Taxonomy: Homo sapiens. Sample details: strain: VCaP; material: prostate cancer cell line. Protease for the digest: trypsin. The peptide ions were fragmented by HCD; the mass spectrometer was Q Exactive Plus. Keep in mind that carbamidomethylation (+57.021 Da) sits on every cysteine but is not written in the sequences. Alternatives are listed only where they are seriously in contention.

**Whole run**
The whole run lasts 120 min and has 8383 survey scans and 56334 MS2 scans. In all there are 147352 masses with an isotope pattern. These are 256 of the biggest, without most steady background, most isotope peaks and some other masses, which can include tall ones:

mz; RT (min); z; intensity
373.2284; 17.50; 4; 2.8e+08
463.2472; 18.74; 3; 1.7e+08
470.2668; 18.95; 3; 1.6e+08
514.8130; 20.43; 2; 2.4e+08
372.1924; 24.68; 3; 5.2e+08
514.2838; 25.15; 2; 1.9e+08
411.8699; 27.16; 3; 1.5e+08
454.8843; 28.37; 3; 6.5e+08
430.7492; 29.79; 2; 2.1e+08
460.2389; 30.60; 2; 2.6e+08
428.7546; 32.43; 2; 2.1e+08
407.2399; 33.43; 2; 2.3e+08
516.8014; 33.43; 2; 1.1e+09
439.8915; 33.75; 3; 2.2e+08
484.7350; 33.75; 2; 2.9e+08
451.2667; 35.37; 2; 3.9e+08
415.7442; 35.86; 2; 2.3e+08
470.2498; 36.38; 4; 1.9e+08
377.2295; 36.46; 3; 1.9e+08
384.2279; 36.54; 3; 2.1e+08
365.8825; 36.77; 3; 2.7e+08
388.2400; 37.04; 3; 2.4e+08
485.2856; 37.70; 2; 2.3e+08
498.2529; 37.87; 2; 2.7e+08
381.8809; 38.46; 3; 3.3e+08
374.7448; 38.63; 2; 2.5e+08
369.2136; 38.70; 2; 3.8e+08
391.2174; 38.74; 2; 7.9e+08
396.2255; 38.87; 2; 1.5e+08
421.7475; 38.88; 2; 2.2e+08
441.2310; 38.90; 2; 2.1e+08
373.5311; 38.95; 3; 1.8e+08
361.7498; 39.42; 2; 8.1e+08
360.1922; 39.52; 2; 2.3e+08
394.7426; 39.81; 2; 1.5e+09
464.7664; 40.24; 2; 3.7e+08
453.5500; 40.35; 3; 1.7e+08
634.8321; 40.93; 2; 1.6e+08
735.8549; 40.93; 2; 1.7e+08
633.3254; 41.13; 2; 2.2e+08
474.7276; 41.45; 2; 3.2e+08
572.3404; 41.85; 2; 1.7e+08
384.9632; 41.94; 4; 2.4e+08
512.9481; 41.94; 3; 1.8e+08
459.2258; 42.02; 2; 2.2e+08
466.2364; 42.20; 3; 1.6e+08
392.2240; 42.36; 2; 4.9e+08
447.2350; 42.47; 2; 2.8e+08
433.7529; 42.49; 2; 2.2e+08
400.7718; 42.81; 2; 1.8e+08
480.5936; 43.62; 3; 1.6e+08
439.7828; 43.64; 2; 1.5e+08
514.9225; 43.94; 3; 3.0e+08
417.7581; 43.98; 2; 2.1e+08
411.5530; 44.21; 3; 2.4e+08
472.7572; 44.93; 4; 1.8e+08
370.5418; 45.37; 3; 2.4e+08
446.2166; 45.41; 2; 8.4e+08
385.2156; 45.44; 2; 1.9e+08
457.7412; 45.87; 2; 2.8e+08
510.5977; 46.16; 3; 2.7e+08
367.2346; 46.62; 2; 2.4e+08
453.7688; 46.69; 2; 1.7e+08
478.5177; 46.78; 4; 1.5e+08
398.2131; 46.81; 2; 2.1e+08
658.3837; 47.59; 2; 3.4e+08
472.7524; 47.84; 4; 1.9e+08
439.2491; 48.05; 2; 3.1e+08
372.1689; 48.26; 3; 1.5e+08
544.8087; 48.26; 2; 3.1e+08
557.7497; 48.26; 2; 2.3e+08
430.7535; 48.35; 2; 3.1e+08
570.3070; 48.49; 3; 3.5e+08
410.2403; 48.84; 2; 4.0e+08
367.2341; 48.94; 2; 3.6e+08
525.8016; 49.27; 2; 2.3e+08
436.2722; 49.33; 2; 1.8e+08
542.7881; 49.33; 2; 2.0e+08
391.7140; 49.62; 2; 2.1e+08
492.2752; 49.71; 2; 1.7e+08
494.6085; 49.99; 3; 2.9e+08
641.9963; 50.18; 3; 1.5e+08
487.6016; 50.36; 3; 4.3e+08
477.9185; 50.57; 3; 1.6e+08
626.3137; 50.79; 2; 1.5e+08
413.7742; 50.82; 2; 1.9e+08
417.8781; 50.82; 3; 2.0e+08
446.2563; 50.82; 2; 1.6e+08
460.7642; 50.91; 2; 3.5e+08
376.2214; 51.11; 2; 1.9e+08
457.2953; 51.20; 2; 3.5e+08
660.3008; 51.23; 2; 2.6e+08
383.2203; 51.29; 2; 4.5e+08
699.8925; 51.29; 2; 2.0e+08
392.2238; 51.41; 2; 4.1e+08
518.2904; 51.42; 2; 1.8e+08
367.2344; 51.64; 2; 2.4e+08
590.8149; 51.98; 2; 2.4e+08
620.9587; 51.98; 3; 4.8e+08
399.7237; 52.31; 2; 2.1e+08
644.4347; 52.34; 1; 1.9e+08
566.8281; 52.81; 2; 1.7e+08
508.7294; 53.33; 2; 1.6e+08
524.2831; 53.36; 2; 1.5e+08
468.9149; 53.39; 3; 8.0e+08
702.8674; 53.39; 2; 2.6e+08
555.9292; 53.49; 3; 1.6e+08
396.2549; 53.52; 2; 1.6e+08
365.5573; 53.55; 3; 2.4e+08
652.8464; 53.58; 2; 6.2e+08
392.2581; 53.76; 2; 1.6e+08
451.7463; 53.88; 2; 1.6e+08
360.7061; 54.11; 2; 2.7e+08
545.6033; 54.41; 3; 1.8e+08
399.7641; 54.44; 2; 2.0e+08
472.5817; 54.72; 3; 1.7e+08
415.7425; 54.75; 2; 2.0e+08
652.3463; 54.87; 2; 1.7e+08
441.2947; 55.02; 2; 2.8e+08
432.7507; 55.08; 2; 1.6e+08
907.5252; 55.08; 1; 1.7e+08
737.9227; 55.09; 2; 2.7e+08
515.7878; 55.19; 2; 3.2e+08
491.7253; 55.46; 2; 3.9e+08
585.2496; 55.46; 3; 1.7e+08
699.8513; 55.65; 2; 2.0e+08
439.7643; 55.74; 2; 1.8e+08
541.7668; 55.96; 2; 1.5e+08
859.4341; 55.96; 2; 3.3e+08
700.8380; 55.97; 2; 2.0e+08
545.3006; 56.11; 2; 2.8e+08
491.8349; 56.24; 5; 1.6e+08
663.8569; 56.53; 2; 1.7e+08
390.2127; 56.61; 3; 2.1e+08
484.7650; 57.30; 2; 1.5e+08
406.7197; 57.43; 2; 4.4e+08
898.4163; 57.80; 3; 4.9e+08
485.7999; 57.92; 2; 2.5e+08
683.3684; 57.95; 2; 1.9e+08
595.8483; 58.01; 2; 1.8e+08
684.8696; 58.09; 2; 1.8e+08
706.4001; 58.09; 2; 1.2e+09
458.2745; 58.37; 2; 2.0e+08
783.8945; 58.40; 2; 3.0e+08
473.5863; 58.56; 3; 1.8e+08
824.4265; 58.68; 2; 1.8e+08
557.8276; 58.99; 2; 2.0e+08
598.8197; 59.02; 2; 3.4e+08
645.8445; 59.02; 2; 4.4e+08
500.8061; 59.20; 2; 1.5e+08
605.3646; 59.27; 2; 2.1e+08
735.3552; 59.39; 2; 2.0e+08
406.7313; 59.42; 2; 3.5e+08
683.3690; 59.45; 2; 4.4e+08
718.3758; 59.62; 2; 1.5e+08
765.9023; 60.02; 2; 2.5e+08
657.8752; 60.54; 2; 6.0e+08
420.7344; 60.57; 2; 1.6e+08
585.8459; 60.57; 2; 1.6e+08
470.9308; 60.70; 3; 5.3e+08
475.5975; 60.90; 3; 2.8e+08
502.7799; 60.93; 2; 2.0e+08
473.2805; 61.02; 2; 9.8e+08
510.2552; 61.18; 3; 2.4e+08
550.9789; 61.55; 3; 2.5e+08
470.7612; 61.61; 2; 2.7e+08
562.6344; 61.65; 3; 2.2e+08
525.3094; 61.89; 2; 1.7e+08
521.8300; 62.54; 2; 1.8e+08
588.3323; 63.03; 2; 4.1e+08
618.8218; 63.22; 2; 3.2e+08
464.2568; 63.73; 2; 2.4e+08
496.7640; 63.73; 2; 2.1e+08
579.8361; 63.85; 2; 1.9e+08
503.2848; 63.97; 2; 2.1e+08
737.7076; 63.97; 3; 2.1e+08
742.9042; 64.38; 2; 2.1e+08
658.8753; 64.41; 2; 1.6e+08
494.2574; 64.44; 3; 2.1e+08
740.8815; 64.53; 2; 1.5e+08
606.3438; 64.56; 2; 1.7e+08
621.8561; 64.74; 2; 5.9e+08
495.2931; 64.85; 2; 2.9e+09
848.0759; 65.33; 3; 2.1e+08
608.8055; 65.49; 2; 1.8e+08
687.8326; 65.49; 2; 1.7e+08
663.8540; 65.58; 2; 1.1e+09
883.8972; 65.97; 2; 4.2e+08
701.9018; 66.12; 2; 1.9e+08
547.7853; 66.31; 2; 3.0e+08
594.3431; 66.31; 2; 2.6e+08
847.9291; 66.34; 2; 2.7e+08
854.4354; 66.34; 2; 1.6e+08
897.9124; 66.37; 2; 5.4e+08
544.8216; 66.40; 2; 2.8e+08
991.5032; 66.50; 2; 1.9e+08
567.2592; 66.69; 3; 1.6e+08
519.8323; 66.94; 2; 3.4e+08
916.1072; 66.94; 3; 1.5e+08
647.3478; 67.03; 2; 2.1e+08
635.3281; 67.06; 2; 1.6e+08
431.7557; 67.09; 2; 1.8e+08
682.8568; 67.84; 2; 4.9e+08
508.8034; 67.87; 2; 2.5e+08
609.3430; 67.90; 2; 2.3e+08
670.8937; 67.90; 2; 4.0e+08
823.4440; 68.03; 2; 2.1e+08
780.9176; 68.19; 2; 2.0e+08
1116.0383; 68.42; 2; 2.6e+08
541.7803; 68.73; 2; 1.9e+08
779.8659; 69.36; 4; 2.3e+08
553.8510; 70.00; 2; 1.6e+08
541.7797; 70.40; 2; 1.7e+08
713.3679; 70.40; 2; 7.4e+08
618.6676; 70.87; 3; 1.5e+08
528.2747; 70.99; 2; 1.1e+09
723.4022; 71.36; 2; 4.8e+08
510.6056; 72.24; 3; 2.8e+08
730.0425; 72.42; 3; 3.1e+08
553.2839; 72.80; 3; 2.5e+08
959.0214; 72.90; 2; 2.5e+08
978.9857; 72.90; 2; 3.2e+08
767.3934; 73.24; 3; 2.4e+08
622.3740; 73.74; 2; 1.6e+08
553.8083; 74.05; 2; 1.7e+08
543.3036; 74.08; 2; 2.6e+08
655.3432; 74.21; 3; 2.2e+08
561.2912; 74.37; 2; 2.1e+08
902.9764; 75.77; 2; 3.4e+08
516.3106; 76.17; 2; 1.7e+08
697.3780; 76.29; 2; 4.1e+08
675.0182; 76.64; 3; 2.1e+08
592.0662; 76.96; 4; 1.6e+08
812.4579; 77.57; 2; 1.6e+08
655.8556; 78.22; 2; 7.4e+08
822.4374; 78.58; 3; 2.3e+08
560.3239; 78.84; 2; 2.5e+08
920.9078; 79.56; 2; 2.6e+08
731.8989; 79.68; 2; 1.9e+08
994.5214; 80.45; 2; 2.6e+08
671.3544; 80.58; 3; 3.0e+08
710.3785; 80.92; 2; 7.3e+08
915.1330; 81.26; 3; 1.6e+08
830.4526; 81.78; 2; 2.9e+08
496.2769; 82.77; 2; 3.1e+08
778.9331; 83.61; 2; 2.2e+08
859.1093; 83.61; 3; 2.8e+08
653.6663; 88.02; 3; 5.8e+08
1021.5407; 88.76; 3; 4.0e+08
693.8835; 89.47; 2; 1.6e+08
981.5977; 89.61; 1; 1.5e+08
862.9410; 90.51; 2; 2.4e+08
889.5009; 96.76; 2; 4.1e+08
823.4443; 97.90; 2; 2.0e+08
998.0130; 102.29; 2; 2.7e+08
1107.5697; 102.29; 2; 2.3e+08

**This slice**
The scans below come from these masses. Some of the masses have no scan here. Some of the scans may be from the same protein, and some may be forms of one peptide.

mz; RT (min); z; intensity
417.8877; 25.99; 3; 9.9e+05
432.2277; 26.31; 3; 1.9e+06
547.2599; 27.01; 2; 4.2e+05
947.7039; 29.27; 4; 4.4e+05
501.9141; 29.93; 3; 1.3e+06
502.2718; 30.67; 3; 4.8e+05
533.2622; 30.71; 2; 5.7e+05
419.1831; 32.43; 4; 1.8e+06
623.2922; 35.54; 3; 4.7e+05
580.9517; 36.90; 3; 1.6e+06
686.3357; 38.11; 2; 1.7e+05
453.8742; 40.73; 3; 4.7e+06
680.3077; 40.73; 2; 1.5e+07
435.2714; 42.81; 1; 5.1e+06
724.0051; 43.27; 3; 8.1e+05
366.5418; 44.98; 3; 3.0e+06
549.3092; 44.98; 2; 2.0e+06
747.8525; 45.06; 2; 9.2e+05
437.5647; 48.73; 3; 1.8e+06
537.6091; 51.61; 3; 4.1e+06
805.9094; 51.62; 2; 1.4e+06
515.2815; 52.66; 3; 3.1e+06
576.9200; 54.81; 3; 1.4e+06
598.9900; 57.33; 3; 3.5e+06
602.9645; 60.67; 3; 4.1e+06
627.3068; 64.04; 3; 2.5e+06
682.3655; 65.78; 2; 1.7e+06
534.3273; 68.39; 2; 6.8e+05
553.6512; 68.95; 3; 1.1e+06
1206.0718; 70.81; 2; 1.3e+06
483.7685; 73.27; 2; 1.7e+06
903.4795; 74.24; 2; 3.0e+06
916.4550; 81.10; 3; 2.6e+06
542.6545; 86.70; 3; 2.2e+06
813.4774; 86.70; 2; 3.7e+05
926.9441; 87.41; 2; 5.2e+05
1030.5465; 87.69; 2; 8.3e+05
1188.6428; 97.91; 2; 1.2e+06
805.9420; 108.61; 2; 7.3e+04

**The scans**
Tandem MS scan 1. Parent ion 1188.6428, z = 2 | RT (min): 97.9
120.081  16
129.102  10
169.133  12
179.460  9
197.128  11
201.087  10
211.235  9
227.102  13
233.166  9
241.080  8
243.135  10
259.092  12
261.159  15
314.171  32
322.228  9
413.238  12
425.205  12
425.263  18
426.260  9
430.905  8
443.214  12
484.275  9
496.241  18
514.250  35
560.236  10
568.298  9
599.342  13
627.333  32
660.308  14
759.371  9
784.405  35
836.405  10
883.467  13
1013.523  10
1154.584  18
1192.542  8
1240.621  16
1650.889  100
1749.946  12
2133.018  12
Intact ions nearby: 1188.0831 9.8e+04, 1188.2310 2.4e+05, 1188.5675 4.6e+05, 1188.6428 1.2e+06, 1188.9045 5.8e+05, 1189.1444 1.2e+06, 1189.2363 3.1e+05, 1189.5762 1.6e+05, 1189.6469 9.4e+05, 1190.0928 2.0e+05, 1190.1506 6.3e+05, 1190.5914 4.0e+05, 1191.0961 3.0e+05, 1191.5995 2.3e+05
Potential peptides:
#1 EALEALVPVTIEVEVPFDLHR (99%)
Marked peaks:
- y3, 425.263
- y6, 784.405
- y7, 883.467
- y10, 1240.621
- y14, 1650.889
- y15, 1749.946
- b2, 201.087
- b3, 314.171
- b4, 443.214
- b5, 514.250
- b6, 627.333
- b4-H2O, 425.205
- b5-H2O, 496.241
- a6, 599.342
- int(VP-CO), 169.133
- int(VP), 197.128
- int(LE), 243.135
- int(EALV), 413.238
- imm F, 120.081

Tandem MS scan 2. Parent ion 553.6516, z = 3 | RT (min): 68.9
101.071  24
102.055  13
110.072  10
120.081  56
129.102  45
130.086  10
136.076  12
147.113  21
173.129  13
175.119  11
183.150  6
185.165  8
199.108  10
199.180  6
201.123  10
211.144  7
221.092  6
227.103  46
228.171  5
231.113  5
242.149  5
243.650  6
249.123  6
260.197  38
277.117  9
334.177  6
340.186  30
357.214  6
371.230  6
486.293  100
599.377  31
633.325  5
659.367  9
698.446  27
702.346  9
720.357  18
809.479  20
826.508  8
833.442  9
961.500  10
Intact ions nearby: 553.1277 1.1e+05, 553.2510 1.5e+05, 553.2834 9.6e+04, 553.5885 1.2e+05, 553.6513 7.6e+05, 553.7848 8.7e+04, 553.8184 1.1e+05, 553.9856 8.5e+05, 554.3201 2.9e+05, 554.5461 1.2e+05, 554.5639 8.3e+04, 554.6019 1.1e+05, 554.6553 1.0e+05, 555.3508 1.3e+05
Potential peptides:
#1 VKEFESLQVLPEIK (99%)
Marked peaks:
- y1, 147.113
- y2, 260.197
- y4, 486.293
- y4++, 243.650
- y5, 599.377
- y6, 698.446
- y7, 826.508
- b2, 228.171
- b3, 357.214
- b5, 633.325
- b6, 720.357
- b7, 833.442
- b8, 961.500
- y1-H2O, 129.102
- y1-NH3, 130.086
- y3-H2O, 371.230
- y7-NH3, 809.479
- b2-NH3, 211.144
- b3-NH3, 340.186
- b6-H2O, 702.346
- int(SL-CO), 173.129
- int(PE-CO), 199.108
- int(SL), 201.123
- int(PE), 227.103
- int(LQ), 242.149
- int(EF-CO), 249.123
- int(EF), 277.117
- imm Q, 101.071
- imm E, 102.055
- imm F, 120.081

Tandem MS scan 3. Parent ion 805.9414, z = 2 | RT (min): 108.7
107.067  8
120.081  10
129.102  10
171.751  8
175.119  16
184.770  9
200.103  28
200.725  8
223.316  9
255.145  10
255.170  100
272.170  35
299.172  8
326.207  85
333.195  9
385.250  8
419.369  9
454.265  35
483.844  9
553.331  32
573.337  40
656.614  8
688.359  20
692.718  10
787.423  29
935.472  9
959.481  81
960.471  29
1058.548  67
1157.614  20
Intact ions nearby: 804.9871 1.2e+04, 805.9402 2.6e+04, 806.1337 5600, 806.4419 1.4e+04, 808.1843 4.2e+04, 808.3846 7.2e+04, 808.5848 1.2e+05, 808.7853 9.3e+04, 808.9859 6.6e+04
Potential peptides:
#1 (fo)-ILAQVVGDVDTSLPR (90%)
Marked peaks:
- y1, 175.119
- y2, 272.170
- y3, 385.250
- y5, 573.337
- y6, 688.359
- y7, 787.423
- y9, 959.481
- y10, 1058.548
- y11, 1157.614
- b2, 255.170
- b3, 326.207
- b4, 454.265
- b5, 553.331
- y2-NH3, 255.145
- int(AQ), 200.103
- int(AQV), 299.172

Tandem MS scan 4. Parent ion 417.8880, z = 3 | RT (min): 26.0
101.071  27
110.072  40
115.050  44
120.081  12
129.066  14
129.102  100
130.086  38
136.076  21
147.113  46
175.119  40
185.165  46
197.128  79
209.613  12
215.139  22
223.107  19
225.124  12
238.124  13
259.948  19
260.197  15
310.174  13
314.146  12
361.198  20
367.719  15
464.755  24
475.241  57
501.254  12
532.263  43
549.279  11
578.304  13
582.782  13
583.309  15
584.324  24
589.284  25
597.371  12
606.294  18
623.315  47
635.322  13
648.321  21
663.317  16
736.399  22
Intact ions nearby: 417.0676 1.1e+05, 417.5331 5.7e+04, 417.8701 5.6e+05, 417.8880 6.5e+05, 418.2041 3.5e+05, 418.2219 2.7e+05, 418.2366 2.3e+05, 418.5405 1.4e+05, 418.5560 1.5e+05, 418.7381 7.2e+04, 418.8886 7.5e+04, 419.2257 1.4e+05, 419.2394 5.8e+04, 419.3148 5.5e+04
Potential peptides:
#1 ELQM(ox)HSHLLK (90%)
Marked peaks:
- y1, 147.113
- y2, 260.197
- y5, 597.371
- y6++, 367.719
- y1-H2O, 129.102
- y1-NH3, 130.086
- b2-H2O, 225.124
- a2, 215.139
- imm Q, 101.071
- imm H, 110.072

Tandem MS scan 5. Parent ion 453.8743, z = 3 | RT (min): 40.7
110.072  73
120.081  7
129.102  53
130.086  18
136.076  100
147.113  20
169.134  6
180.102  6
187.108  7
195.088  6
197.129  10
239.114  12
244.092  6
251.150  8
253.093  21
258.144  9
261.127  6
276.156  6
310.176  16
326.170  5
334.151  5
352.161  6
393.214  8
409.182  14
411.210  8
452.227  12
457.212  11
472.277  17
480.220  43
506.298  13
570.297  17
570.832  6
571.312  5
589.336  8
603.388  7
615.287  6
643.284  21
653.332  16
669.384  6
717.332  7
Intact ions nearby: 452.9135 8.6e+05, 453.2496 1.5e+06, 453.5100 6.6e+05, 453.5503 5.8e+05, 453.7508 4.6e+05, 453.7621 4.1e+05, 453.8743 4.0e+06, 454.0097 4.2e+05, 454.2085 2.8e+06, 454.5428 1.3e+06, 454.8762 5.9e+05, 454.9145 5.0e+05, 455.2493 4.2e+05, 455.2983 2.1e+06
Potential peptides:
#1 HDVGAYM(ox)LM(ox)YK (99%)
Marked peaks:
- y1, 147.113
- y2, 310.176
- y3, 457.212
- y4, 570.297
- y5, 717.332
- b2, 253.093
- b3, 352.161
- b4, 409.182
- b5, 480.220
- b6, 643.284
- y1-H2O, 129.102
- y1-NH3, 130.086
- y3-CH4SO, 393.214
- y4-CH4SO, 506.298
- y5-CH4SO, 653.332
- b3-H2O, 334.151
- a5, 452.227
- a6, 615.287
- int(M(ox)L), 261.127
- imm H, 110.072
- imm Y, 136.076

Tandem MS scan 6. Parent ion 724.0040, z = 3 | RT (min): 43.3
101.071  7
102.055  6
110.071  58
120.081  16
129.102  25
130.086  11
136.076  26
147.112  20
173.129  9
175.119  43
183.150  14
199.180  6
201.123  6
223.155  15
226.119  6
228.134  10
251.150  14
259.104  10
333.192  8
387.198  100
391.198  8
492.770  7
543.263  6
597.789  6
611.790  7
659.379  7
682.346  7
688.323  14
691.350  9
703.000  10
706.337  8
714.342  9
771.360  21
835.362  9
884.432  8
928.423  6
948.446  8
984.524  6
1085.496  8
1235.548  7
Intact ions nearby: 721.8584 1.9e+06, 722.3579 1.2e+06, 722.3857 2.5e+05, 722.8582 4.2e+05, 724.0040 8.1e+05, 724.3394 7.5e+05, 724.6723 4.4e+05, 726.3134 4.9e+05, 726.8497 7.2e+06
Potential peptides:
#1 SNGM(ox)HSLIATGHLM(ox)SVDPDR (90%)
Marked peaks:
- y1, 175.119
- y3, 387.198
- y6, 688.323
- y7, 835.362
- y8, 948.446
- y13++, 714.342
- b3, 259.104
- b11, 1085.496
- b11++, 543.263
- b12++, 611.790
- y7-CH4SO, 771.360
- int(SL-CO), 173.129
- int(SL), 201.123
- int(HL-CO), 223.155
- int(HL), 251.150
- imm H, 110.071

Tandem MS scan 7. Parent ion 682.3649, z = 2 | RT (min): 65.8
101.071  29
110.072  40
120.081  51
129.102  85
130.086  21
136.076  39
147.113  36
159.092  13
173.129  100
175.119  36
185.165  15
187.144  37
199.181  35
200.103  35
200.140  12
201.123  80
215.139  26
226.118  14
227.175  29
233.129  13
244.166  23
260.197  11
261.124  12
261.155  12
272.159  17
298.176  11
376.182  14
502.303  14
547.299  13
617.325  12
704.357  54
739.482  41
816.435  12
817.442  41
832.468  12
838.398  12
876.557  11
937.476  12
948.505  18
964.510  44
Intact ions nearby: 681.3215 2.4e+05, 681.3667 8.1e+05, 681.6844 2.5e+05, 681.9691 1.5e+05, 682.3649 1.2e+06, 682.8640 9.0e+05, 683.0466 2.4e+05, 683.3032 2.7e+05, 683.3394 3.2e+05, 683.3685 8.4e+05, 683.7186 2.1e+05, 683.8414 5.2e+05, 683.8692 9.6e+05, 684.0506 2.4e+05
Potential peptides:
#1 SLAQFISDQNIK (99%)
Marked peaks:
- y1, 147.113
- y2, 260.197
- y4, 502.303
- y5, 617.325
- y6, 704.357
- y7, 817.442
- y8, 964.510
- b2, 201.123
- b3, 272.159
- y1-H2O, 129.102
- y1-NH3, 130.086
- a2, 173.129
- a3, 244.166
- int(AQ), 200.103
- imm Q, 101.071
- imm F, 120.081

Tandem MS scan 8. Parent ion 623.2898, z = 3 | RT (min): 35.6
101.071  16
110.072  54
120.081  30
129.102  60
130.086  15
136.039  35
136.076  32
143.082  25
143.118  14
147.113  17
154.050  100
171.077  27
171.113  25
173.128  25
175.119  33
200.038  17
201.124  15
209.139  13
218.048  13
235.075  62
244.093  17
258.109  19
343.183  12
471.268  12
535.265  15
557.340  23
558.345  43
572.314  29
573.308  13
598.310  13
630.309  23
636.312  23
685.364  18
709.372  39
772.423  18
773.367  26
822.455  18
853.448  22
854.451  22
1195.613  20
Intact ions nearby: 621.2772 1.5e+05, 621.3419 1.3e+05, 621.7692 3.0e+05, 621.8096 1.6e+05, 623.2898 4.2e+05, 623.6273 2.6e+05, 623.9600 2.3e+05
Potential peptides:
#1 SM(ox)SSSLSASQLHTVNM(ox)R (90%)
Marked peaks:
- y1, 175.119
- y4, 535.265
- y5, 636.312
- y6, 773.367
- y11++, 630.309
- b2, 235.075
- y4-CH4SO, 471.268
- y5-CH4SO, 572.314
- y6-CH4SO, 709.372
- y7-CH4SO, 822.455
- y11-CH4SO, 1195.613
- y11-CH4SO++, 598.310
- b2-CH4SO, 171.077
- b3-CH4SO, 258.109
- imm Q, 101.071
- imm H, 110.072

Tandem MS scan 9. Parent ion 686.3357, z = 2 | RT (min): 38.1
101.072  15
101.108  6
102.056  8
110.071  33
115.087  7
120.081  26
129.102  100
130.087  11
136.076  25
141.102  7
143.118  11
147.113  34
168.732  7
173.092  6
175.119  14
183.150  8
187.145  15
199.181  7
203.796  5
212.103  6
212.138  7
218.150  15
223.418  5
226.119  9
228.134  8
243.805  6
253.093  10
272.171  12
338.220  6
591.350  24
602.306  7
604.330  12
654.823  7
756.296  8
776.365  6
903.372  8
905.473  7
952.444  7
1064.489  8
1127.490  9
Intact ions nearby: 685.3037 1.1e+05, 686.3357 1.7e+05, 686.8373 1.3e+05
Potential peptides:
#1 KVQIFEM(ox)M(ox)DAK (90%)
Marked peaks:
- y1, 147.113
- y2, 218.150
- y6, 756.296
- y7, 903.372
- y1-H2O, 129.102
- y1-NH3, 130.087
- y8-CH4SO, 952.444
- y9-NH3, 1127.490
- b3-H2O, 338.220
- a1, 101.108
- imm Q, 101.072
- imm E, 102.056
- imm F, 120.081

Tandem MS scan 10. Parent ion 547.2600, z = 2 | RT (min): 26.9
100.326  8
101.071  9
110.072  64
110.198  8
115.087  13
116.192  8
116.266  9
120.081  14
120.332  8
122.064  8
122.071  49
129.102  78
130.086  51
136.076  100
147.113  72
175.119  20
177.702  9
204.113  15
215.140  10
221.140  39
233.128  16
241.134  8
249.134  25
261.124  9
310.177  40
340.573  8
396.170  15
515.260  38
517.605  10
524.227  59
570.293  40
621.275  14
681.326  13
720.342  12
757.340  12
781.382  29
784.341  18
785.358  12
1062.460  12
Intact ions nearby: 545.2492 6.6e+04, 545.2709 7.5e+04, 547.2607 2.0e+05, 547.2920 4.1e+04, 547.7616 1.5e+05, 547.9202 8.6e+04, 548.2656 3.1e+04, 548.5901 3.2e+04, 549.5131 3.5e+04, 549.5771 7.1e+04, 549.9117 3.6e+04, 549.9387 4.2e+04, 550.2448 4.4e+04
Potential peptides:
#1 (fo)-HVMQPYYK (85%)
Marked peaks:
- y1, 147.113
- y2, 310.177
- y4, 570.293
- b3, 396.170
- b4, 524.227
- b5, 621.275
- b6, 784.341
- y1-H2O, 129.102
- y1-NH3, 130.086
- y5-NH3, 681.326
- int(PY-CO), 233.128
- int(PY), 261.124
- imm Q, 101.071
- imm H, 110.072
- imm Y, 136.076

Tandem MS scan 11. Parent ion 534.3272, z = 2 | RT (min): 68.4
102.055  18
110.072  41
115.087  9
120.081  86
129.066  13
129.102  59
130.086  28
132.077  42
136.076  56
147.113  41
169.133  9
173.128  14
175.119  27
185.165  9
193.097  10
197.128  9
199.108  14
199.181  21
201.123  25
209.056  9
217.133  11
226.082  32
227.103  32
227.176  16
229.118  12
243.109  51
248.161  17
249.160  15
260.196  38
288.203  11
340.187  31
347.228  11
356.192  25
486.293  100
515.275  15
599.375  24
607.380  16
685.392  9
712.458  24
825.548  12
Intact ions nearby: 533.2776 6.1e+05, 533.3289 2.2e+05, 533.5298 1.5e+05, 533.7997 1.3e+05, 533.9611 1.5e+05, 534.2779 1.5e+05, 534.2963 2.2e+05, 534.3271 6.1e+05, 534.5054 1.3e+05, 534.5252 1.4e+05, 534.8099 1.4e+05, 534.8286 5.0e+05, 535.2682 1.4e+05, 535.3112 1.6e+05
Potential peptides:
#1 NQLLIPELK (99%)
Marked peaks:
- y1, 147.113
- y2, 260.196
- y4, 486.293
- y5, 599.375
- y6, 712.458
- y7, 825.548
- b2, 243.109
- b3, 356.192
- y1-H2O, 129.102
- y1-NH3, 130.086
- b2-NH3, 226.082
- int(IPE), 340.187
- imm E, 102.055

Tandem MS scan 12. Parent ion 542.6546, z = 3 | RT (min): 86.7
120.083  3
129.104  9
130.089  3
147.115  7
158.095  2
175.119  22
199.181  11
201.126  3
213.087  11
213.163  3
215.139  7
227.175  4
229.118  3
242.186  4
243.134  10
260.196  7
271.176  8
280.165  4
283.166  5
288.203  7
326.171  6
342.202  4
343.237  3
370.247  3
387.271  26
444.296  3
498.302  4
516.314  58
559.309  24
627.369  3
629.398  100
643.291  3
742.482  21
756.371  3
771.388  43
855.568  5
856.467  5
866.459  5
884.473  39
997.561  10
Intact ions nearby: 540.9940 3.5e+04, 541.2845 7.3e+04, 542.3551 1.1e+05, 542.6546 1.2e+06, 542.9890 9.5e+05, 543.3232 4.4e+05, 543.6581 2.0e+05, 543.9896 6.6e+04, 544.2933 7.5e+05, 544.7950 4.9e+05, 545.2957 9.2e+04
Potential peptides:
#1 KLTTDPDLILEVLR (99%)
Marked peaks:
- y1, 175.119
- y2, 288.203
- y3, 387.271
- y4, 516.314
- y5, 629.398
- y6, 742.482
- y7, 855.568
- b2, 242.186
- b3, 343.237
- b5, 559.309
- b7, 771.388
- b8, 884.473
- b9, 997.561
- y1-NH3, 158.095
- y2-NH3, 271.176
- y3-NH3, 370.247
- y4-H2O, 498.302
- b8-H2O, 866.459
- int(LI-CO), 199.181
- int(DP), 213.087
- int(LT), 215.139
- int(LI), 227.175
- int(DL), 229.118
- int(LE), 243.134
- int(PDL), 326.171
- int(DLI), 342.202

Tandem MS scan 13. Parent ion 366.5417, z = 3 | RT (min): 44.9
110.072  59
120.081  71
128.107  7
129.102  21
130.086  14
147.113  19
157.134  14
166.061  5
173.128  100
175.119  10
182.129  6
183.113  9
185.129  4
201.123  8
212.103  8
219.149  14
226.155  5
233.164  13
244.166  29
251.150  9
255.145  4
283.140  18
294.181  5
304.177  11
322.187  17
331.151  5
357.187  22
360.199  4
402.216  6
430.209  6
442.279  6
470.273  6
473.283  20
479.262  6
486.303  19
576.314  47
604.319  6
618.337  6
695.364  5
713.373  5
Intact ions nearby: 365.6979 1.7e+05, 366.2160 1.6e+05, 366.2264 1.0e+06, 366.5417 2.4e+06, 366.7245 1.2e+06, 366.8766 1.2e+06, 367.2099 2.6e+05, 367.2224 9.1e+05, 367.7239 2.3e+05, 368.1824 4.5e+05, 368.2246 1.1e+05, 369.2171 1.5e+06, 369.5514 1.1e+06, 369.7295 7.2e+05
Potential peptides:
#1 SLALHPNAFK (99%)
Marked peaks:
- y1, 147.113
- y2, 294.181
- y3++, 183.113
- y4, 479.262
- y5, 576.314
- y6, 713.373
- y6++, 357.187
- b2, 201.123
- y1-H2O, 129.102
- y1-NH3, 130.086
- a2, 173.128
- a3, 244.166
- int(LA-CO), 157.134
- int(LA), 185.129
- int(PN), 212.103
- int(LH), 251.150
- int(PNA), 283.140
- int(ALH), 322.187
- int(PNAF), 430.209
- imm H, 110.072
- imm F, 120.081

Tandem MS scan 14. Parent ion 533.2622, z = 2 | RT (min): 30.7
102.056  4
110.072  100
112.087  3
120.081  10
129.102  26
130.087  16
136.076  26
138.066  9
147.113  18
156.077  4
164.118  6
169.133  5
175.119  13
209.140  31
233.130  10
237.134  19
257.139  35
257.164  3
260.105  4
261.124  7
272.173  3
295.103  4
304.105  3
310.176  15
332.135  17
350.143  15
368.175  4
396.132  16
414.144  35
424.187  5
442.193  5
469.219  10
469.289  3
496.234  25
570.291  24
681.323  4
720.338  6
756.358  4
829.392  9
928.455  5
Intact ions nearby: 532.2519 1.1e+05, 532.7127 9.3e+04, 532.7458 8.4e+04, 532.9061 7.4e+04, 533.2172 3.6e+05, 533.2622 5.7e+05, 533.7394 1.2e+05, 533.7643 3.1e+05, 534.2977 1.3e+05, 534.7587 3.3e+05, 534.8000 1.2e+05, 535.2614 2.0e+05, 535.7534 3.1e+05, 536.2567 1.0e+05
Relative to scan 10, the neutral mass is about 28.00 Da lighter. Recurring here: that scan's y1, y2 and y4. Shifted by that mass: scan 10's b3 to 368.175, b4 to 496.234.
Potential peptides:
#1 HVMQPYYK (99%)
Marked peaks:
- y1, 147.113
- y2, 310.176
- y4, 570.291
- y6, 829.392
- y7, 928.455
- b2, 237.134
- b3, 368.175
- b4, 496.234
- y1-H2O, 129.102
- y1-NH3, 130.087
- y5-NH3, 681.323
- a2, 209.140
- int(PY-CO), 233.130
- int(MQ), 260.105
- int(PY), 261.124
- int(PYY), 424.187
- imm H, 110.072
- imm Y, 136.076

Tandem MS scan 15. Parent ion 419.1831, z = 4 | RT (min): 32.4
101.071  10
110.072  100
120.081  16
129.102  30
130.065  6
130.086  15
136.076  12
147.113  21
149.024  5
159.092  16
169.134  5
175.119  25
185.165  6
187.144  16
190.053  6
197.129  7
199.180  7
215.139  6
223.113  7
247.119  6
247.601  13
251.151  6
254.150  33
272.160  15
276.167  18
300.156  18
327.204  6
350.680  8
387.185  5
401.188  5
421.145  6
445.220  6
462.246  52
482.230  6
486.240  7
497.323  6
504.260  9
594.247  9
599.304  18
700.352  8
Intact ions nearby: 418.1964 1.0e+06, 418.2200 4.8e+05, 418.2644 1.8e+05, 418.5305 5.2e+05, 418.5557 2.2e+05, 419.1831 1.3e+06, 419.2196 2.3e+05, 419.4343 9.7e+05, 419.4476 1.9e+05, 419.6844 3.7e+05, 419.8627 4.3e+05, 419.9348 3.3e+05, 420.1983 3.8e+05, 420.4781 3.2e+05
Potential peptides:
#1 M(ox)EDGHQM(ox)LTHWTR (90%)
Marked peaks:
- y1, 175.119
- y2, 276.167
- y3, 462.246
- y4, 599.304
- y4++, 300.156
- y5, 700.352
- y5++, 350.680
- y3-NH3, 445.220
- y3-NH3++, 223.113
- int(LT-CO), 187.144
- int(LT-H2O), 197.129
- int(LT), 215.139
- imm Q, 101.071
- imm H, 110.072
- imm W, 159.092

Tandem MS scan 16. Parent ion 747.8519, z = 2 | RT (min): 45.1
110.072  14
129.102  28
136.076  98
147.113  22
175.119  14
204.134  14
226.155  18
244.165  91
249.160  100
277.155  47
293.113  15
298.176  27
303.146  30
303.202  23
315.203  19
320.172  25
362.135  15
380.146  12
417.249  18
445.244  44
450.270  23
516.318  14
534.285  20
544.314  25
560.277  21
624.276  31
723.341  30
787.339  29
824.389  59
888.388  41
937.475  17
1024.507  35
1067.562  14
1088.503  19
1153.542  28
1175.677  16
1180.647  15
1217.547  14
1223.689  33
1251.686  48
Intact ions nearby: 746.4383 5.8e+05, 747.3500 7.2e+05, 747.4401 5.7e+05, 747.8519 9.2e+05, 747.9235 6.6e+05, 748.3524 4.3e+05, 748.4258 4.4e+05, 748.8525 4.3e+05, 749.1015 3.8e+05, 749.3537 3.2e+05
Potential peptides:
#1 LYESLTYSQM(ox)SR selected as M+1 (99%)
Marked peaks:
- y1, 175.119
- y5, 624.276
- y6, 787.339
- y7, 888.388
- y9, 1088.503
- y10, 1217.547
- b2, 277.155
- y5-CH4SO, 560.277
- y6-CH4SO, 723.341
- y7-CH4SO, 824.389
- y8-CH4SO, 937.475
- y9-CH4SO, 1024.507
- y10-CH4SO, 1153.542
- a2, 249.160
- int(YES-H2O), 362.135
- int(YES), 380.146
- imm Y, 136.076

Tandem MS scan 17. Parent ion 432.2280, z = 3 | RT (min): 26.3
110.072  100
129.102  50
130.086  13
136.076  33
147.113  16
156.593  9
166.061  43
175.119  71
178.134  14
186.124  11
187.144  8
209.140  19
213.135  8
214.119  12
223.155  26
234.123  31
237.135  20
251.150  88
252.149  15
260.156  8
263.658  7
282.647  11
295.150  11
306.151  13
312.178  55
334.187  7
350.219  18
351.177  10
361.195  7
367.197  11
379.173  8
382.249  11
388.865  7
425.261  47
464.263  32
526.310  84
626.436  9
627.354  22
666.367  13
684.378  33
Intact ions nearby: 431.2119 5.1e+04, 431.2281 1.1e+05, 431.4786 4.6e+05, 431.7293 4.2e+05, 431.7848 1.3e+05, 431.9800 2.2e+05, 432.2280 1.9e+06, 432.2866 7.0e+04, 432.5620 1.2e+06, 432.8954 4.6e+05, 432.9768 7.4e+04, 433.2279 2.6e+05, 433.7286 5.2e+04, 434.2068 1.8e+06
Potential peptides:
#1 LHVNM(ox)GTTLHR (99%)
Marked peaks:
- y1, 175.119
- y2, 312.178
- y2++, 156.593
- y3, 425.261
- y3++, 213.135
- y4, 526.310
- y4++, 263.658
- y5, 627.354
- y6, 684.378
- b2, 251.150
- b3, 350.219
- b4, 464.263
- b5++, 306.151
- y2-NH3, 295.150
- y6-H2O, 666.367
- a2, 223.155
- int(VN-CO), 186.124
- int(HV-CO), 209.140
- int(VN), 214.119
- int(HV), 237.135
- int(HVN), 351.177
- imm H, 110.072

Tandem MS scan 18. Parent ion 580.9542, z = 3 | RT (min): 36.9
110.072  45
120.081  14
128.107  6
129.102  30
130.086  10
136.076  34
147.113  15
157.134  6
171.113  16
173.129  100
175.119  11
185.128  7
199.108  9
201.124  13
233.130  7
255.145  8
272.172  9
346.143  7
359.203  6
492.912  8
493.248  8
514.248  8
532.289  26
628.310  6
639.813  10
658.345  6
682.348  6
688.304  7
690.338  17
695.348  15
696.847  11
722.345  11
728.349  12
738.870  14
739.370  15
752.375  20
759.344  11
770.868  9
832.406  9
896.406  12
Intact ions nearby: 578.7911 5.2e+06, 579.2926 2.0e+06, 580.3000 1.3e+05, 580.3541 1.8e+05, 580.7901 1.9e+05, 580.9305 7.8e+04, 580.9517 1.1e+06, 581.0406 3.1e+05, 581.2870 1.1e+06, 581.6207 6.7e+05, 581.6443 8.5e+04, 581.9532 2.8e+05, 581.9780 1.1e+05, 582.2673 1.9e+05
Potential peptides:
#1 SIPTM(ox)LSVHAEQM(ox)HK (90%)
Marked peaks:
- y1, 147.113
- y5, 688.304
- y6, 759.344
- y7, 896.406
- y12++, 722.345
- y13++, 770.868
- y13+++, 514.248
- b2, 201.124
- y1-H2O, 129.102
- y1-NH3, 130.086
- y6-CH4SO, 695.348
- y7-CH4SO, 832.406
- y12-CH4SO++, 690.338
- y13-CH4SO++, 738.870
- a2, 173.129
- int(PTM(ox)), 346.143
- imm H, 110.072
- y13-CH4SO++ 13C, 739.370

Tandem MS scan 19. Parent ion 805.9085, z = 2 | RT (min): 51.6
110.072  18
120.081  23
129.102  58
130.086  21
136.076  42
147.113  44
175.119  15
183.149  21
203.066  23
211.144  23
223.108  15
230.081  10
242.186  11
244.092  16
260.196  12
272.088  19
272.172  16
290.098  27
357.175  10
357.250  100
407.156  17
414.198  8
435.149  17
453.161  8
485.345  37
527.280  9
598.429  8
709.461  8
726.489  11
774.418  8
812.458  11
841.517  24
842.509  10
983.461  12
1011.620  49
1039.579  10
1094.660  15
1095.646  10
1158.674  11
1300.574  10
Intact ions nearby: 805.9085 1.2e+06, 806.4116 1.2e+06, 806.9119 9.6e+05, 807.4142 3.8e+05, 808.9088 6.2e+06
Potential peptides:
#1 SDSYM(ox)GLDQIKPLK (99%)
Marked peaks:
- y1, 147.113
- y2, 260.196
- y3, 357.250
- y4, 485.345
- y5, 598.429
- y6, 726.489
- y7, 841.517
- y9, 1011.620
- b2, 203.066
- b3, 290.098
- b4, 453.161
- y1-H2O, 129.102
- y1-NH3, 130.086
- y2-H2O, 242.186
- y6-NH3, 709.461
- y10-CH4SO, 1094.660
- b3-H2O, 272.088
- b4-H2O, 435.149
- int(PL-CO), 183.149
- int(PL), 211.144
- int(DQ), 244.092
- int(LDQ), 357.175
- int(GLDQ), 414.198
- imm Y, 136.076

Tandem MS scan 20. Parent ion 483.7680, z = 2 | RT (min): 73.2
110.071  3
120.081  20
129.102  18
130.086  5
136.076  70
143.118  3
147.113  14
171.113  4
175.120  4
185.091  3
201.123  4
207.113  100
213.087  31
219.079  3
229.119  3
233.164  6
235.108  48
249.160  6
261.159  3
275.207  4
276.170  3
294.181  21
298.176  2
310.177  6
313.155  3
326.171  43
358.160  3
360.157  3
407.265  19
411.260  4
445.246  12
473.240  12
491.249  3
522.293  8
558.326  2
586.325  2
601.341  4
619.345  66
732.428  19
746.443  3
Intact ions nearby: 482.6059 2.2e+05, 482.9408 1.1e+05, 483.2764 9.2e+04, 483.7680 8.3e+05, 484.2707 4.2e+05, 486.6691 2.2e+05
Potential peptides:
#1 AYIPDLFK (99%)
Marked peaks:
- y1, 147.113
- y2, 294.181
- y3, 407.265
- y4, 522.293
- y5, 619.345
- y5++, 310.177
- y6, 732.428
- b2, 235.108
- b4, 445.246
- y1-H2O, 129.102
- y1-NH3, 130.086
- y2-H2O, 276.170
- a2, 207.113
- int(PD-CO), 185.091
- int(DL-CO), 201.123
- int(PD), 213.087
- int(DL), 229.119
- int(LF-CO), 233.164
- int(LF), 261.159
- int(IPD), 326.171
- int(PDLF), 473.240
- imm F, 120.081
- imm Y, 136.076

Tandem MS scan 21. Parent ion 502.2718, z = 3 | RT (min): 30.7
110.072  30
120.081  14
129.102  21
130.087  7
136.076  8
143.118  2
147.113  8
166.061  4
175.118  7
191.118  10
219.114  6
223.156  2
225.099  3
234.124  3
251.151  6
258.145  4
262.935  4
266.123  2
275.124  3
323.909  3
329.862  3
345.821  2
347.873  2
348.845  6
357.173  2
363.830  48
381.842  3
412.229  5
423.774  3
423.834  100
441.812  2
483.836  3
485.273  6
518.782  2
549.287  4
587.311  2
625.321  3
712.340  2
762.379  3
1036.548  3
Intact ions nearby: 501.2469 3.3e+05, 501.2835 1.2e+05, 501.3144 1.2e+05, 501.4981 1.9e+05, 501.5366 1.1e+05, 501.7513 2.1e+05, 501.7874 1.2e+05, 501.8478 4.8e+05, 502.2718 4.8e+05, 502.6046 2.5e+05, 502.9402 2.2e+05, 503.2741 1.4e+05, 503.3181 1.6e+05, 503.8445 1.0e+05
Potential peptides:
#1 AFIHSSSLIHHQK (99%)
Marked peaks:
- y1, 147.113
- y3, 412.229
- y4, 549.287
- y9, 1036.548
- y9++, 518.782
- y10++, 587.311
- b2, 219.114
- y1-H2O, 129.102
- y1-NH3, 130.087
- y2-NH3, 258.145
- b6-H2O, 625.321
- b7-H2O, 712.340
- a2, 191.118
- imm H, 110.072
- imm F, 120.081

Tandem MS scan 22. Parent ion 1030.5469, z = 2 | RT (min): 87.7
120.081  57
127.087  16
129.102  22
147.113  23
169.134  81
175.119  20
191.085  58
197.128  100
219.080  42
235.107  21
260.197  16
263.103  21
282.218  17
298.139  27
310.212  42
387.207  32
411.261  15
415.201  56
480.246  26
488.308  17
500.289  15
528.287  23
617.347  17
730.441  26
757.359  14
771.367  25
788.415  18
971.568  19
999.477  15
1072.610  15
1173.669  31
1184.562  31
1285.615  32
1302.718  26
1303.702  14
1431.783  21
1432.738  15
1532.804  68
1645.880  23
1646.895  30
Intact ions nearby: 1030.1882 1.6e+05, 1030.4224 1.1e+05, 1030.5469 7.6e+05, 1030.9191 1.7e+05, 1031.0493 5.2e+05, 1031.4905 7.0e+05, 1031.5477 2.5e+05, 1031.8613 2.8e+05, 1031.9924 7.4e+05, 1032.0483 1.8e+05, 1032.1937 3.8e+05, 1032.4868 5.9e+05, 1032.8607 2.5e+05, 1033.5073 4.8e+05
Potential peptides:
#1 M(ox)APVITEETTLQLEDIIK (99%)
Marked peaks:
- y1, 147.113
- y2, 260.197
- y4, 488.308
- y5, 617.347
- y6, 730.441
- y8, 971.568
- y9, 1072.610
- y10, 1173.669
- y11, 1302.718
- y13, 1532.804
- y14, 1645.880
- b2, 219.080
- b4, 415.201
- b5, 528.287
- y1-H2O, 129.102
- a2, 191.085
- a4, 387.207
- a5, 500.289
- int(PV-CO), 169.134
- int(PV), 197.128
- int(PVI), 310.212
- int(PVIT), 411.261
- y14 13C, 1646.895

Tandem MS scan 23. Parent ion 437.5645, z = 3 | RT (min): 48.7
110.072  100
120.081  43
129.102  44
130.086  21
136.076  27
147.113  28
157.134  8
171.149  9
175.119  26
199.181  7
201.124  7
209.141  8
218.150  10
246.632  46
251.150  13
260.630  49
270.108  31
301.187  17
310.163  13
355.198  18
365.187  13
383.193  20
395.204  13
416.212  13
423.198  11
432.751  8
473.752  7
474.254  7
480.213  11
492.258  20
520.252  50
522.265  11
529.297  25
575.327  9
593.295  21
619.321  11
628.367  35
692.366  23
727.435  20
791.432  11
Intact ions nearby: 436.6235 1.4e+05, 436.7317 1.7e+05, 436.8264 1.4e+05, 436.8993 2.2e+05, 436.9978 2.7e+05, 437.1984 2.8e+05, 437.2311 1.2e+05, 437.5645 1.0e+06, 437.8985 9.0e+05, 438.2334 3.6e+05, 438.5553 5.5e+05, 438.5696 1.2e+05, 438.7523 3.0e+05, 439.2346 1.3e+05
Potential peptides:
#1 PGDLHVVLDM(ox)AK (99%)
Marked peaks:
- y1, 147.113
- y2, 218.150
- y3, 365.187
- y4, 480.213
- y5, 593.295
- y6, 692.366
- y7, 791.432
- b3, 270.108
- b4, 383.193
- b5, 520.252
- b5++, 260.630
- b6, 619.321
- b6++, 310.163
- b9++, 473.752
- y1-H2O, 129.102
- y1-NH3, 130.086
- y2-NH3, 201.124
- y3-CH4SO, 301.187
- y4-CH4SO, 416.212
- y5-CH4SO, 529.297
- y6-CH4SO, 628.367
- y7-CH4SO, 727.435
- a4, 355.198
- a5, 492.258
- int(LH), 251.150
- int(GDLH), 423.198
- imm H, 110.072
- b9++ 13C, 474.254

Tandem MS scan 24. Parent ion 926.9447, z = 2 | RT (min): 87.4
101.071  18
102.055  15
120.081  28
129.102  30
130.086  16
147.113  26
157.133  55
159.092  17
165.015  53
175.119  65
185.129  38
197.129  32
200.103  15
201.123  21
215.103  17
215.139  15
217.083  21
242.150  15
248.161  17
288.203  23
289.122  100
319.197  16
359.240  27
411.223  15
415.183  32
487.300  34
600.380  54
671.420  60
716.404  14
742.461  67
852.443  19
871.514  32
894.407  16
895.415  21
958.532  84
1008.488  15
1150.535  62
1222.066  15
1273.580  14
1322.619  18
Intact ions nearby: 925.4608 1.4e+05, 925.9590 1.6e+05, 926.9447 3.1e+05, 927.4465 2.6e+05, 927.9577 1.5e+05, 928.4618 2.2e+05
Potential peptides:
#1 (fo)-LM(ox)LESQEFDHFLATK (35%)
Marked peaks:
- y1, 147.113
- y2, 248.161
- y3, 319.197
- y6, 716.404
- b2, 289.122
- y1-H2O, 129.102
- y1-NH3, 130.086
- imm Q, 101.071
- imm E, 102.055
- imm F, 120.081

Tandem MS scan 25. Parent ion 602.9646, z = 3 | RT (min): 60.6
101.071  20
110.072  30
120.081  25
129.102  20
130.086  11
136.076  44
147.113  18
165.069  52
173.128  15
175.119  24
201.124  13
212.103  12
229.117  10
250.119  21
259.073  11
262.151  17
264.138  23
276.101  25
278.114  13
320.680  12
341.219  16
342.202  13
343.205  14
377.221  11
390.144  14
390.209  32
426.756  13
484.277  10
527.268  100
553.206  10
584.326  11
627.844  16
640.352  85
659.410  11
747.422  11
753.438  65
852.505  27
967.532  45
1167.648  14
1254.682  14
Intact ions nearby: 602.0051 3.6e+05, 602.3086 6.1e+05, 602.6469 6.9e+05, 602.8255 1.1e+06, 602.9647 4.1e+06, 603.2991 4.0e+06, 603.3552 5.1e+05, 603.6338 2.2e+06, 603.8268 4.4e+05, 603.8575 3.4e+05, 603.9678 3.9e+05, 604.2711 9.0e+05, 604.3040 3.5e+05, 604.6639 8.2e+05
Potential peptides:
#1 M(ox)QNYSSIDVLLHQSR (99%)
Marked peaks:
- y1, 175.119
- y2, 262.151
- y3, 390.209
- y4, 527.268
- y4++, 264.138
- y5, 640.352
- y5++, 320.680
- y6, 753.438
- y6++, 377.221
- y7, 852.505
- y7++, 426.756
- y8, 967.532
- y10, 1167.648
- y10++, 584.326
- y11, 1254.682
- y11++, 627.844
- b2, 276.101
- b3, 390.144
- b4, 553.206
- b2-CH4SO, 212.103
- b2-NH3, 259.073
- int(SI-CO), 173.128
- int(SI), 201.124
- int(ID), 229.117
- int(NY-CO), 250.119
- int(NY), 278.114
- imm Q, 101.071
- imm H, 110.072
- imm Y, 136.076

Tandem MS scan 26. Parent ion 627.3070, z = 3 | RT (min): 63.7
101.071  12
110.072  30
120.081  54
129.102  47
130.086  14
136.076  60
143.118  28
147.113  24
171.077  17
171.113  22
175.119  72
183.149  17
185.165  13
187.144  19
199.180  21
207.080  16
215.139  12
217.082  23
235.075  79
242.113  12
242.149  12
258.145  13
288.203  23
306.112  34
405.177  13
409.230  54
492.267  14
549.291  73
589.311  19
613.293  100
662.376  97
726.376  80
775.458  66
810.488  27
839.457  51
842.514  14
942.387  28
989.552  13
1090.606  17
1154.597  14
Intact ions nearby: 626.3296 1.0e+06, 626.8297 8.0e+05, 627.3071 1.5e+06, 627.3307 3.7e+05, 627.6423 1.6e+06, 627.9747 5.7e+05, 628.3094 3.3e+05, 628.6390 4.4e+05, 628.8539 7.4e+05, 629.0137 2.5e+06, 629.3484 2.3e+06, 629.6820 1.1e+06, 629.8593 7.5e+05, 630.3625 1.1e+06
Potential peptides:
#1 M(ox)SAYSGITDVIIGM(ox)PHR (99%)
Marked peaks:
- y1, 175.119
- y3, 409.230
- y5, 613.293
- y6, 726.376
- y7, 839.457
- y10, 1154.597
- b2, 235.075
- b3, 306.112
- b9, 942.387
- y4-CH4SO, 492.267
- y5-CH4SO, 549.291
- y6-CH4SO, 662.376
- y7-CH4SO, 775.458
- y9-CH4SO, 989.552
- y10-CH4SO, 1090.606
- b2-CH4SO, 171.077
- b3-CH4SO, 242.113
- b4-CH4SO, 405.177
- a2, 207.080
- int(GI-CO), 143.118
- int(GI), 171.113
- int(IT-CO), 187.144
- int(IT), 215.139
- int(TD), 217.082
- int(SGI), 258.145
- imm H, 110.072
- imm Y, 136.076

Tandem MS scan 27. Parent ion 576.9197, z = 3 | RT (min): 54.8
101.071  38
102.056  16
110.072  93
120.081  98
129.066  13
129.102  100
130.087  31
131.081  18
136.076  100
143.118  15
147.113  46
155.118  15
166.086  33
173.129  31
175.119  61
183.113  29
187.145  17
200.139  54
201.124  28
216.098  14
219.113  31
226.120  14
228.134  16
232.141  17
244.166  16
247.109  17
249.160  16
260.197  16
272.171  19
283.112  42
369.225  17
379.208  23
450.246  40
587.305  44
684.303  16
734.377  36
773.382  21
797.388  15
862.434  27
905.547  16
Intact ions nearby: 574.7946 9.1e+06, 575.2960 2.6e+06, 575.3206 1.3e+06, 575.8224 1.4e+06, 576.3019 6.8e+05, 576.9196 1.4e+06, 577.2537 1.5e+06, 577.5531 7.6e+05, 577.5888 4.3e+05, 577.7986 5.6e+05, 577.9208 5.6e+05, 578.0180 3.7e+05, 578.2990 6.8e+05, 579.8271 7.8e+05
Potential peptides:
#1 M(ox)YSTD(-h2o)DGVQFHAFGR (40%)
#2 M(ox)YSTDD(-h2o)GVQFHAFGR (35%)
#3 M(ox)YST(-h2o)DDGVQFHAFGR (5%)
#4 M(ox)YS(-h2o)TDDGVQFHAFGR (5%)
Too few site-determining ions to place the modification firmly.
Marked peaks under the best match:
- y1, 175.119
- y2, 232.141
- y3, 379.208
- y4, 450.246
- y5, 587.305
- y6, 734.377
- y7, 862.434
- b2-CH4SO, 247.109
- a2, 283.112
- int(VQ-CO), 200.139
- int(AF), 219.113
- int(VQ), 228.134
- imm Q, 101.071
- imm H, 110.072
- imm F, 120.081
- imm Y, 136.076

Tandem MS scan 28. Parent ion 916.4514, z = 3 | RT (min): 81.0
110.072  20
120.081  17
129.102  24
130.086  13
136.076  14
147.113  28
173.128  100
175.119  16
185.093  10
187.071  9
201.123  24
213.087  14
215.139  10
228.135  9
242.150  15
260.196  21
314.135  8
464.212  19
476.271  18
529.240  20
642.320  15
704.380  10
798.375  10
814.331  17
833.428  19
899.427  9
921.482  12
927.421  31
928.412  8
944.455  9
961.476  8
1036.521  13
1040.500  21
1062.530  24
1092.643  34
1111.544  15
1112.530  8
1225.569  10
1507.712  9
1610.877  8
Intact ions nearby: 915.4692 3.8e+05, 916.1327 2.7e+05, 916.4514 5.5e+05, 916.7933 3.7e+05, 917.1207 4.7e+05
Potential peptides:
#1 SIPDTYAEHLIAGGLM(ox)TQEEVSEIK (90%)
Marked peaks:
- y1, 147.113
- y2, 260.196
- y4, 476.271
- y6, 704.380
- y7, 833.428
- y8, 961.476
- y9, 1062.530
- b2, 201.123
- y1-H2O, 129.102
- y1-NH3, 130.086
- y8-NH3, 944.455
- a2, 173.128
- int(PD-CO), 185.093
- int(PD), 213.087
- int(GGL), 228.135
- int(IAG), 242.150
- int(PDT), 314.135
- imm H, 110.072
- imm Y, 136.076

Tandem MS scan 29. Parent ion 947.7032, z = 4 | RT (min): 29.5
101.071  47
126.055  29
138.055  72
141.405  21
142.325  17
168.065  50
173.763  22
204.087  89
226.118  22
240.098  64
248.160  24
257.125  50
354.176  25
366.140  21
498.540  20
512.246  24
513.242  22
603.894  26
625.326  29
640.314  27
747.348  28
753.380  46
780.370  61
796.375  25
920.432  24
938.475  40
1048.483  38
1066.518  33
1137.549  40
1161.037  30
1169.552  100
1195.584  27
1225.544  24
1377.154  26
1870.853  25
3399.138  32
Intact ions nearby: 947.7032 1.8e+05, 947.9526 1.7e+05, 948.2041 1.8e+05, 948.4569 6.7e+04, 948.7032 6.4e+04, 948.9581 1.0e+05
Potential peptides:
#1 IPQGTQQGQQQQQPQQQQHPSQHVM(ox)QYTNAATK (90%)
Marked peaks:
- y2, 248.160
- y11++, 640.314
- y14++, 796.375
- y20++, 1169.552
- b6, 625.326
- b7, 753.380
- b9, 938.475
- b10, 1066.518
- y9-H2O++, 513.242
- y16-NH3++, 920.432
- y18-NH3++, 1048.483
- y20-CH4SO++, 1137.549
- y20-NH3++, 1161.037
- int(NAA), 257.125
- int(QQP), 354.176
- int(PQGTQ), 512.246
- int(PQQQQH), 747.348
- imm Q, 101.071

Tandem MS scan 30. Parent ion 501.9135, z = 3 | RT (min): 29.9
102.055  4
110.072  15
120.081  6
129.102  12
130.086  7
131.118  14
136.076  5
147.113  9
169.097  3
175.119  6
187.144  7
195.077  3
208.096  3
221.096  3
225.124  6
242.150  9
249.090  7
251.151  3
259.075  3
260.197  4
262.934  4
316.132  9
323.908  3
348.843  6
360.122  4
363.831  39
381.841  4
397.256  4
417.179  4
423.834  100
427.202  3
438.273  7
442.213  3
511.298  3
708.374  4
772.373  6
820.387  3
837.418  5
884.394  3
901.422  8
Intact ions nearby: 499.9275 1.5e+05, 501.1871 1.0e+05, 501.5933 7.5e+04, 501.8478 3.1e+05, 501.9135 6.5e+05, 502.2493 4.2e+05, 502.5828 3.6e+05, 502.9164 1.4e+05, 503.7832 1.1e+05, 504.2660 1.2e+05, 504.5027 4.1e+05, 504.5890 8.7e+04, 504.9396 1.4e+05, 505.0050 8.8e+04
Potential peptides:
#1 LQM(ox)TIENM(ox)NHLK (99%)
Marked peaks:
- y1, 147.113
- y2, 260.197
- y3, 397.256
- y4, 511.298
- y6, 772.373
- y7, 901.422
- b2, 242.150
- y1-H2O, 129.102
- y1-NH3, 130.086
- y6-CH4SO, 708.374
- y7-CH4SO, 837.418
- y7-NH3, 884.394
- b2-NH3, 225.124
- imm E, 102.055
- imm H, 110.072

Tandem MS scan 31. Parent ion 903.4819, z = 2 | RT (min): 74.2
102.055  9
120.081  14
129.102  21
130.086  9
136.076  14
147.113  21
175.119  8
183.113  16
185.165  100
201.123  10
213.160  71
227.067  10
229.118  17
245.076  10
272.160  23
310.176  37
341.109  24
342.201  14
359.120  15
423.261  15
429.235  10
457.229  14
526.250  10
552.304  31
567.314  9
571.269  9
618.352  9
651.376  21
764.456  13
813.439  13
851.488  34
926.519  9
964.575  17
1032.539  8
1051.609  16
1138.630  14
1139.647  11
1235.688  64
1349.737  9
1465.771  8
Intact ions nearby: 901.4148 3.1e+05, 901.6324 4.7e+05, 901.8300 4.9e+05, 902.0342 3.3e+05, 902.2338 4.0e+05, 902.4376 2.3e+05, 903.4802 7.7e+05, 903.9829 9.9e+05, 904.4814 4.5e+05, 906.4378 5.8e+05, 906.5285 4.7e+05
Potential peptides:
#1 LVEDNPSSLSLVEIYK (99%)
Marked peaks:
- y1, 147.113
- y2, 310.176
- y3, 423.261
- y4, 552.304
- y5, 651.376
- y6, 764.456
- y7, 851.488
- y8, 964.575
- y9, 1051.609
- y10, 1138.630
- y11, 1235.688
- y11++, 618.352
- y12, 1349.737
- b2, 213.160
- b3, 342.201
- b4, 457.229
- b5, 571.269
- y1-H2O, 129.102
- y1-NH3, 130.086
- a2, 185.165
- a4, 429.235
- int(SL-H2O), 183.113
- int(SL), 201.123
- int(ED-H2O), 227.067
- int(VE), 229.118
- int(ED), 245.076
- int(EDN-H2O), 341.109
- int(EDN), 359.120
- imm E, 102.055
- imm Y, 136.076

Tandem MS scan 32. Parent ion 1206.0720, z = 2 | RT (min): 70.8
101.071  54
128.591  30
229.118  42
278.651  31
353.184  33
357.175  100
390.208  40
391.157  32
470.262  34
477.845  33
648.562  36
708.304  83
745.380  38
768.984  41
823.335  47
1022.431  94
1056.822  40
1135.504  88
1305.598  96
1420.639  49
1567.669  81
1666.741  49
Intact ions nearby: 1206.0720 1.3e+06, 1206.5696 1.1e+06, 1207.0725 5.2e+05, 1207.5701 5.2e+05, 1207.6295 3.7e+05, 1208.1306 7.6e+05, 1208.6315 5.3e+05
Potential peptides:
#1 VEQLFQVM(ox)N(deam)GILAQDSACSQR (99%)
Marked peaks:
- y3, 390.208
- y6, 708.304
- y7, 823.335
- y9, 1022.431
- y10, 1135.504
- y12, 1305.598
- y13, 1420.639
- y14, 1567.669
- y15, 1666.741
- b2, 229.118
- b3, 357.175
- b4, 470.262
- b6, 745.380
- imm Q, 101.071

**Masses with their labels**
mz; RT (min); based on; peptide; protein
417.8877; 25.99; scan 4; ELQM(ox)HSHLLK; DHTKD1
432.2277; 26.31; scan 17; LHVNM(ox)GTTLHR; VIRMA
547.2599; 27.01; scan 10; (fo)-HVMQPYYK; PRKDC
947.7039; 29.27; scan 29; IPQGTQQGQQQQQPQQQQHPSQHVM(ox)QYTNAATK; TCF20
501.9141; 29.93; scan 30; LQM(ox)TIENM(ox)NHLK; MCMBP
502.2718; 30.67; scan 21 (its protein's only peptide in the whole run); AFIHSSSLIHHQK; ZNF302 (rests on one peptide)
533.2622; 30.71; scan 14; HVMQPYYK; PRKDC
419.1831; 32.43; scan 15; M(ox)EDGHQM(ox)LTHWTR; TRRAP
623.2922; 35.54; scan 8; SM(ox)SSSLSASQLHTVNM(ox)R; MED24
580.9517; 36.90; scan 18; SIPTM(ox)LSVHAEQM(ox)HK; MED24
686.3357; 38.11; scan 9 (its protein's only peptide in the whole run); KVQIFEM(ox)M(ox)DAK; NEK6 (rests on one peptide)
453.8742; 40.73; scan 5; HDVGAYM(ox)LM(ox)YK; PRKDC
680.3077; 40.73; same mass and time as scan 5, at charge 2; HDVGAYM(ox)LM(ox)YK; PRKDC
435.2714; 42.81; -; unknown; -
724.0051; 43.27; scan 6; SNGM(ox)HSLIATGHLM(ox)SVDPDR; TSR1
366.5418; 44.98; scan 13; SLALHPNAFK; PRKDC
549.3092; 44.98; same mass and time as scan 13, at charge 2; SLALHPNAFK; PRKDC
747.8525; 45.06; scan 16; LYESLTYSQM(ox)SR selected as M+1; CHD6
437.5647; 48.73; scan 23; PGDLHVVLDM(ox)AK; TSR1
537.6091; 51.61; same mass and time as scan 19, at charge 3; SDSYM(ox)GLDQIKPLK; SEC63
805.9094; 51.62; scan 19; SDSYM(ox)GLDQIKPLK; SEC63
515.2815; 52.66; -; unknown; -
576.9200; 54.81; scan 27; M(ox)YSTD(-h2o)DGVQFHAFGR (site uncertain); EFTUD2
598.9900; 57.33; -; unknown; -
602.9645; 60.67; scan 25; M(ox)QNYSSIDVLLHQSR; PRKDC
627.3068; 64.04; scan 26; M(ox)SAYSGITDVIIGM(ox)PHR; DHTKD1
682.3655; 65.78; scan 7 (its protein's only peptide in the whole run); SLAQFISDQNIK; PFKFB4 (rests on one peptide)
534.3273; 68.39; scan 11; NQLLIPELK; CHD6
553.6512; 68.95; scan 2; VKEFESLQVLPEIK; CHD6
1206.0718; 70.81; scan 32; VEQLFQVM(ox)N(deam)GILAQDSACSQR; PRKDC
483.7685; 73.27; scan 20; AYIPDLFK; CHD6
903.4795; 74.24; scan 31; LVEDNPSSLSLVEIYK; TRRAP
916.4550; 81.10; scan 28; SIPDTYAEHLIAGGLM(ox)TQEEVSEIK; DHTKD1
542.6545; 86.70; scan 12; KLTTDPDLILEVLR; LARP4
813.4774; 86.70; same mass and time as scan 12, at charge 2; KLTTDPDLILEVLR; LARP4
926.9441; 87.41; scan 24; (fo)-LM(ox)LESQEFDHFLATK (only a guess); DHTKD1, if the peptide is right
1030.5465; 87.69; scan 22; M(ox)APVITEETTLQLEDIIK; MPHOSPH10
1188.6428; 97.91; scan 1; EALEALVPVTIEVEVPFDLHR; HDLBP
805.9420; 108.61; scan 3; (fo)-ILAQVVGDVDTSLPR; EFTUD2

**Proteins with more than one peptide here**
- Scans 2, 11, 16 and 20: 4 peptides of Chromodomain-helicase-DNA-binding protein 6 (CHD6, Q8TD26). These scans cover residues 423-436, 1191-1199, 1639-1650 and 1962-1969 of its 2715 residues.
- Scans 3 and 27: 2 peptides of 116 kDa U5 small nuclear ribonucleoprotein component (EFTUD2, Q15029). These scans cover residues 380-394 and 481-495 of its 972 residues.
- Scans 4, 26 and 28: 3 peptides of 2-oxoadipate dehydrogenase complex component E1 (DHTKD1, Q96HY7). These scans cover residues 208-224, 457-481 and 544-553 of its 919 residues. Scan 24 may belong here too.
- Scans 5, 10, 13, 14, 25 and 32: 5 peptides of DNA-dependent protein kinase catalytic subunit (PRKDC, P78527). These scans cover residues 783-790, 1065-1074, 3111-3125, 3764-3784 and 3850-3860 of its 4128 residues.
- Scans 6 and 23: 2 peptides of Pre-rRNA-processing protein TSR1 homolog (TSR1, Q2NL82). These scans cover residues 140-151 and 672-691 of its 804 residues.
- Scans 8 and 18: 2 peptides of Mediator of RNA polymerase II transcription subunit 24 (MED24, O75448). These scans cover residues 224-238 and 878-894 of its 989 residues.
- Scans 15 and 31: 2 peptides of Transformation/transcription domain-associated protein (TRRAP, Q9Y4A5). These scans cover residues 1935-1947 and 3583-3598 of its 3859 residues.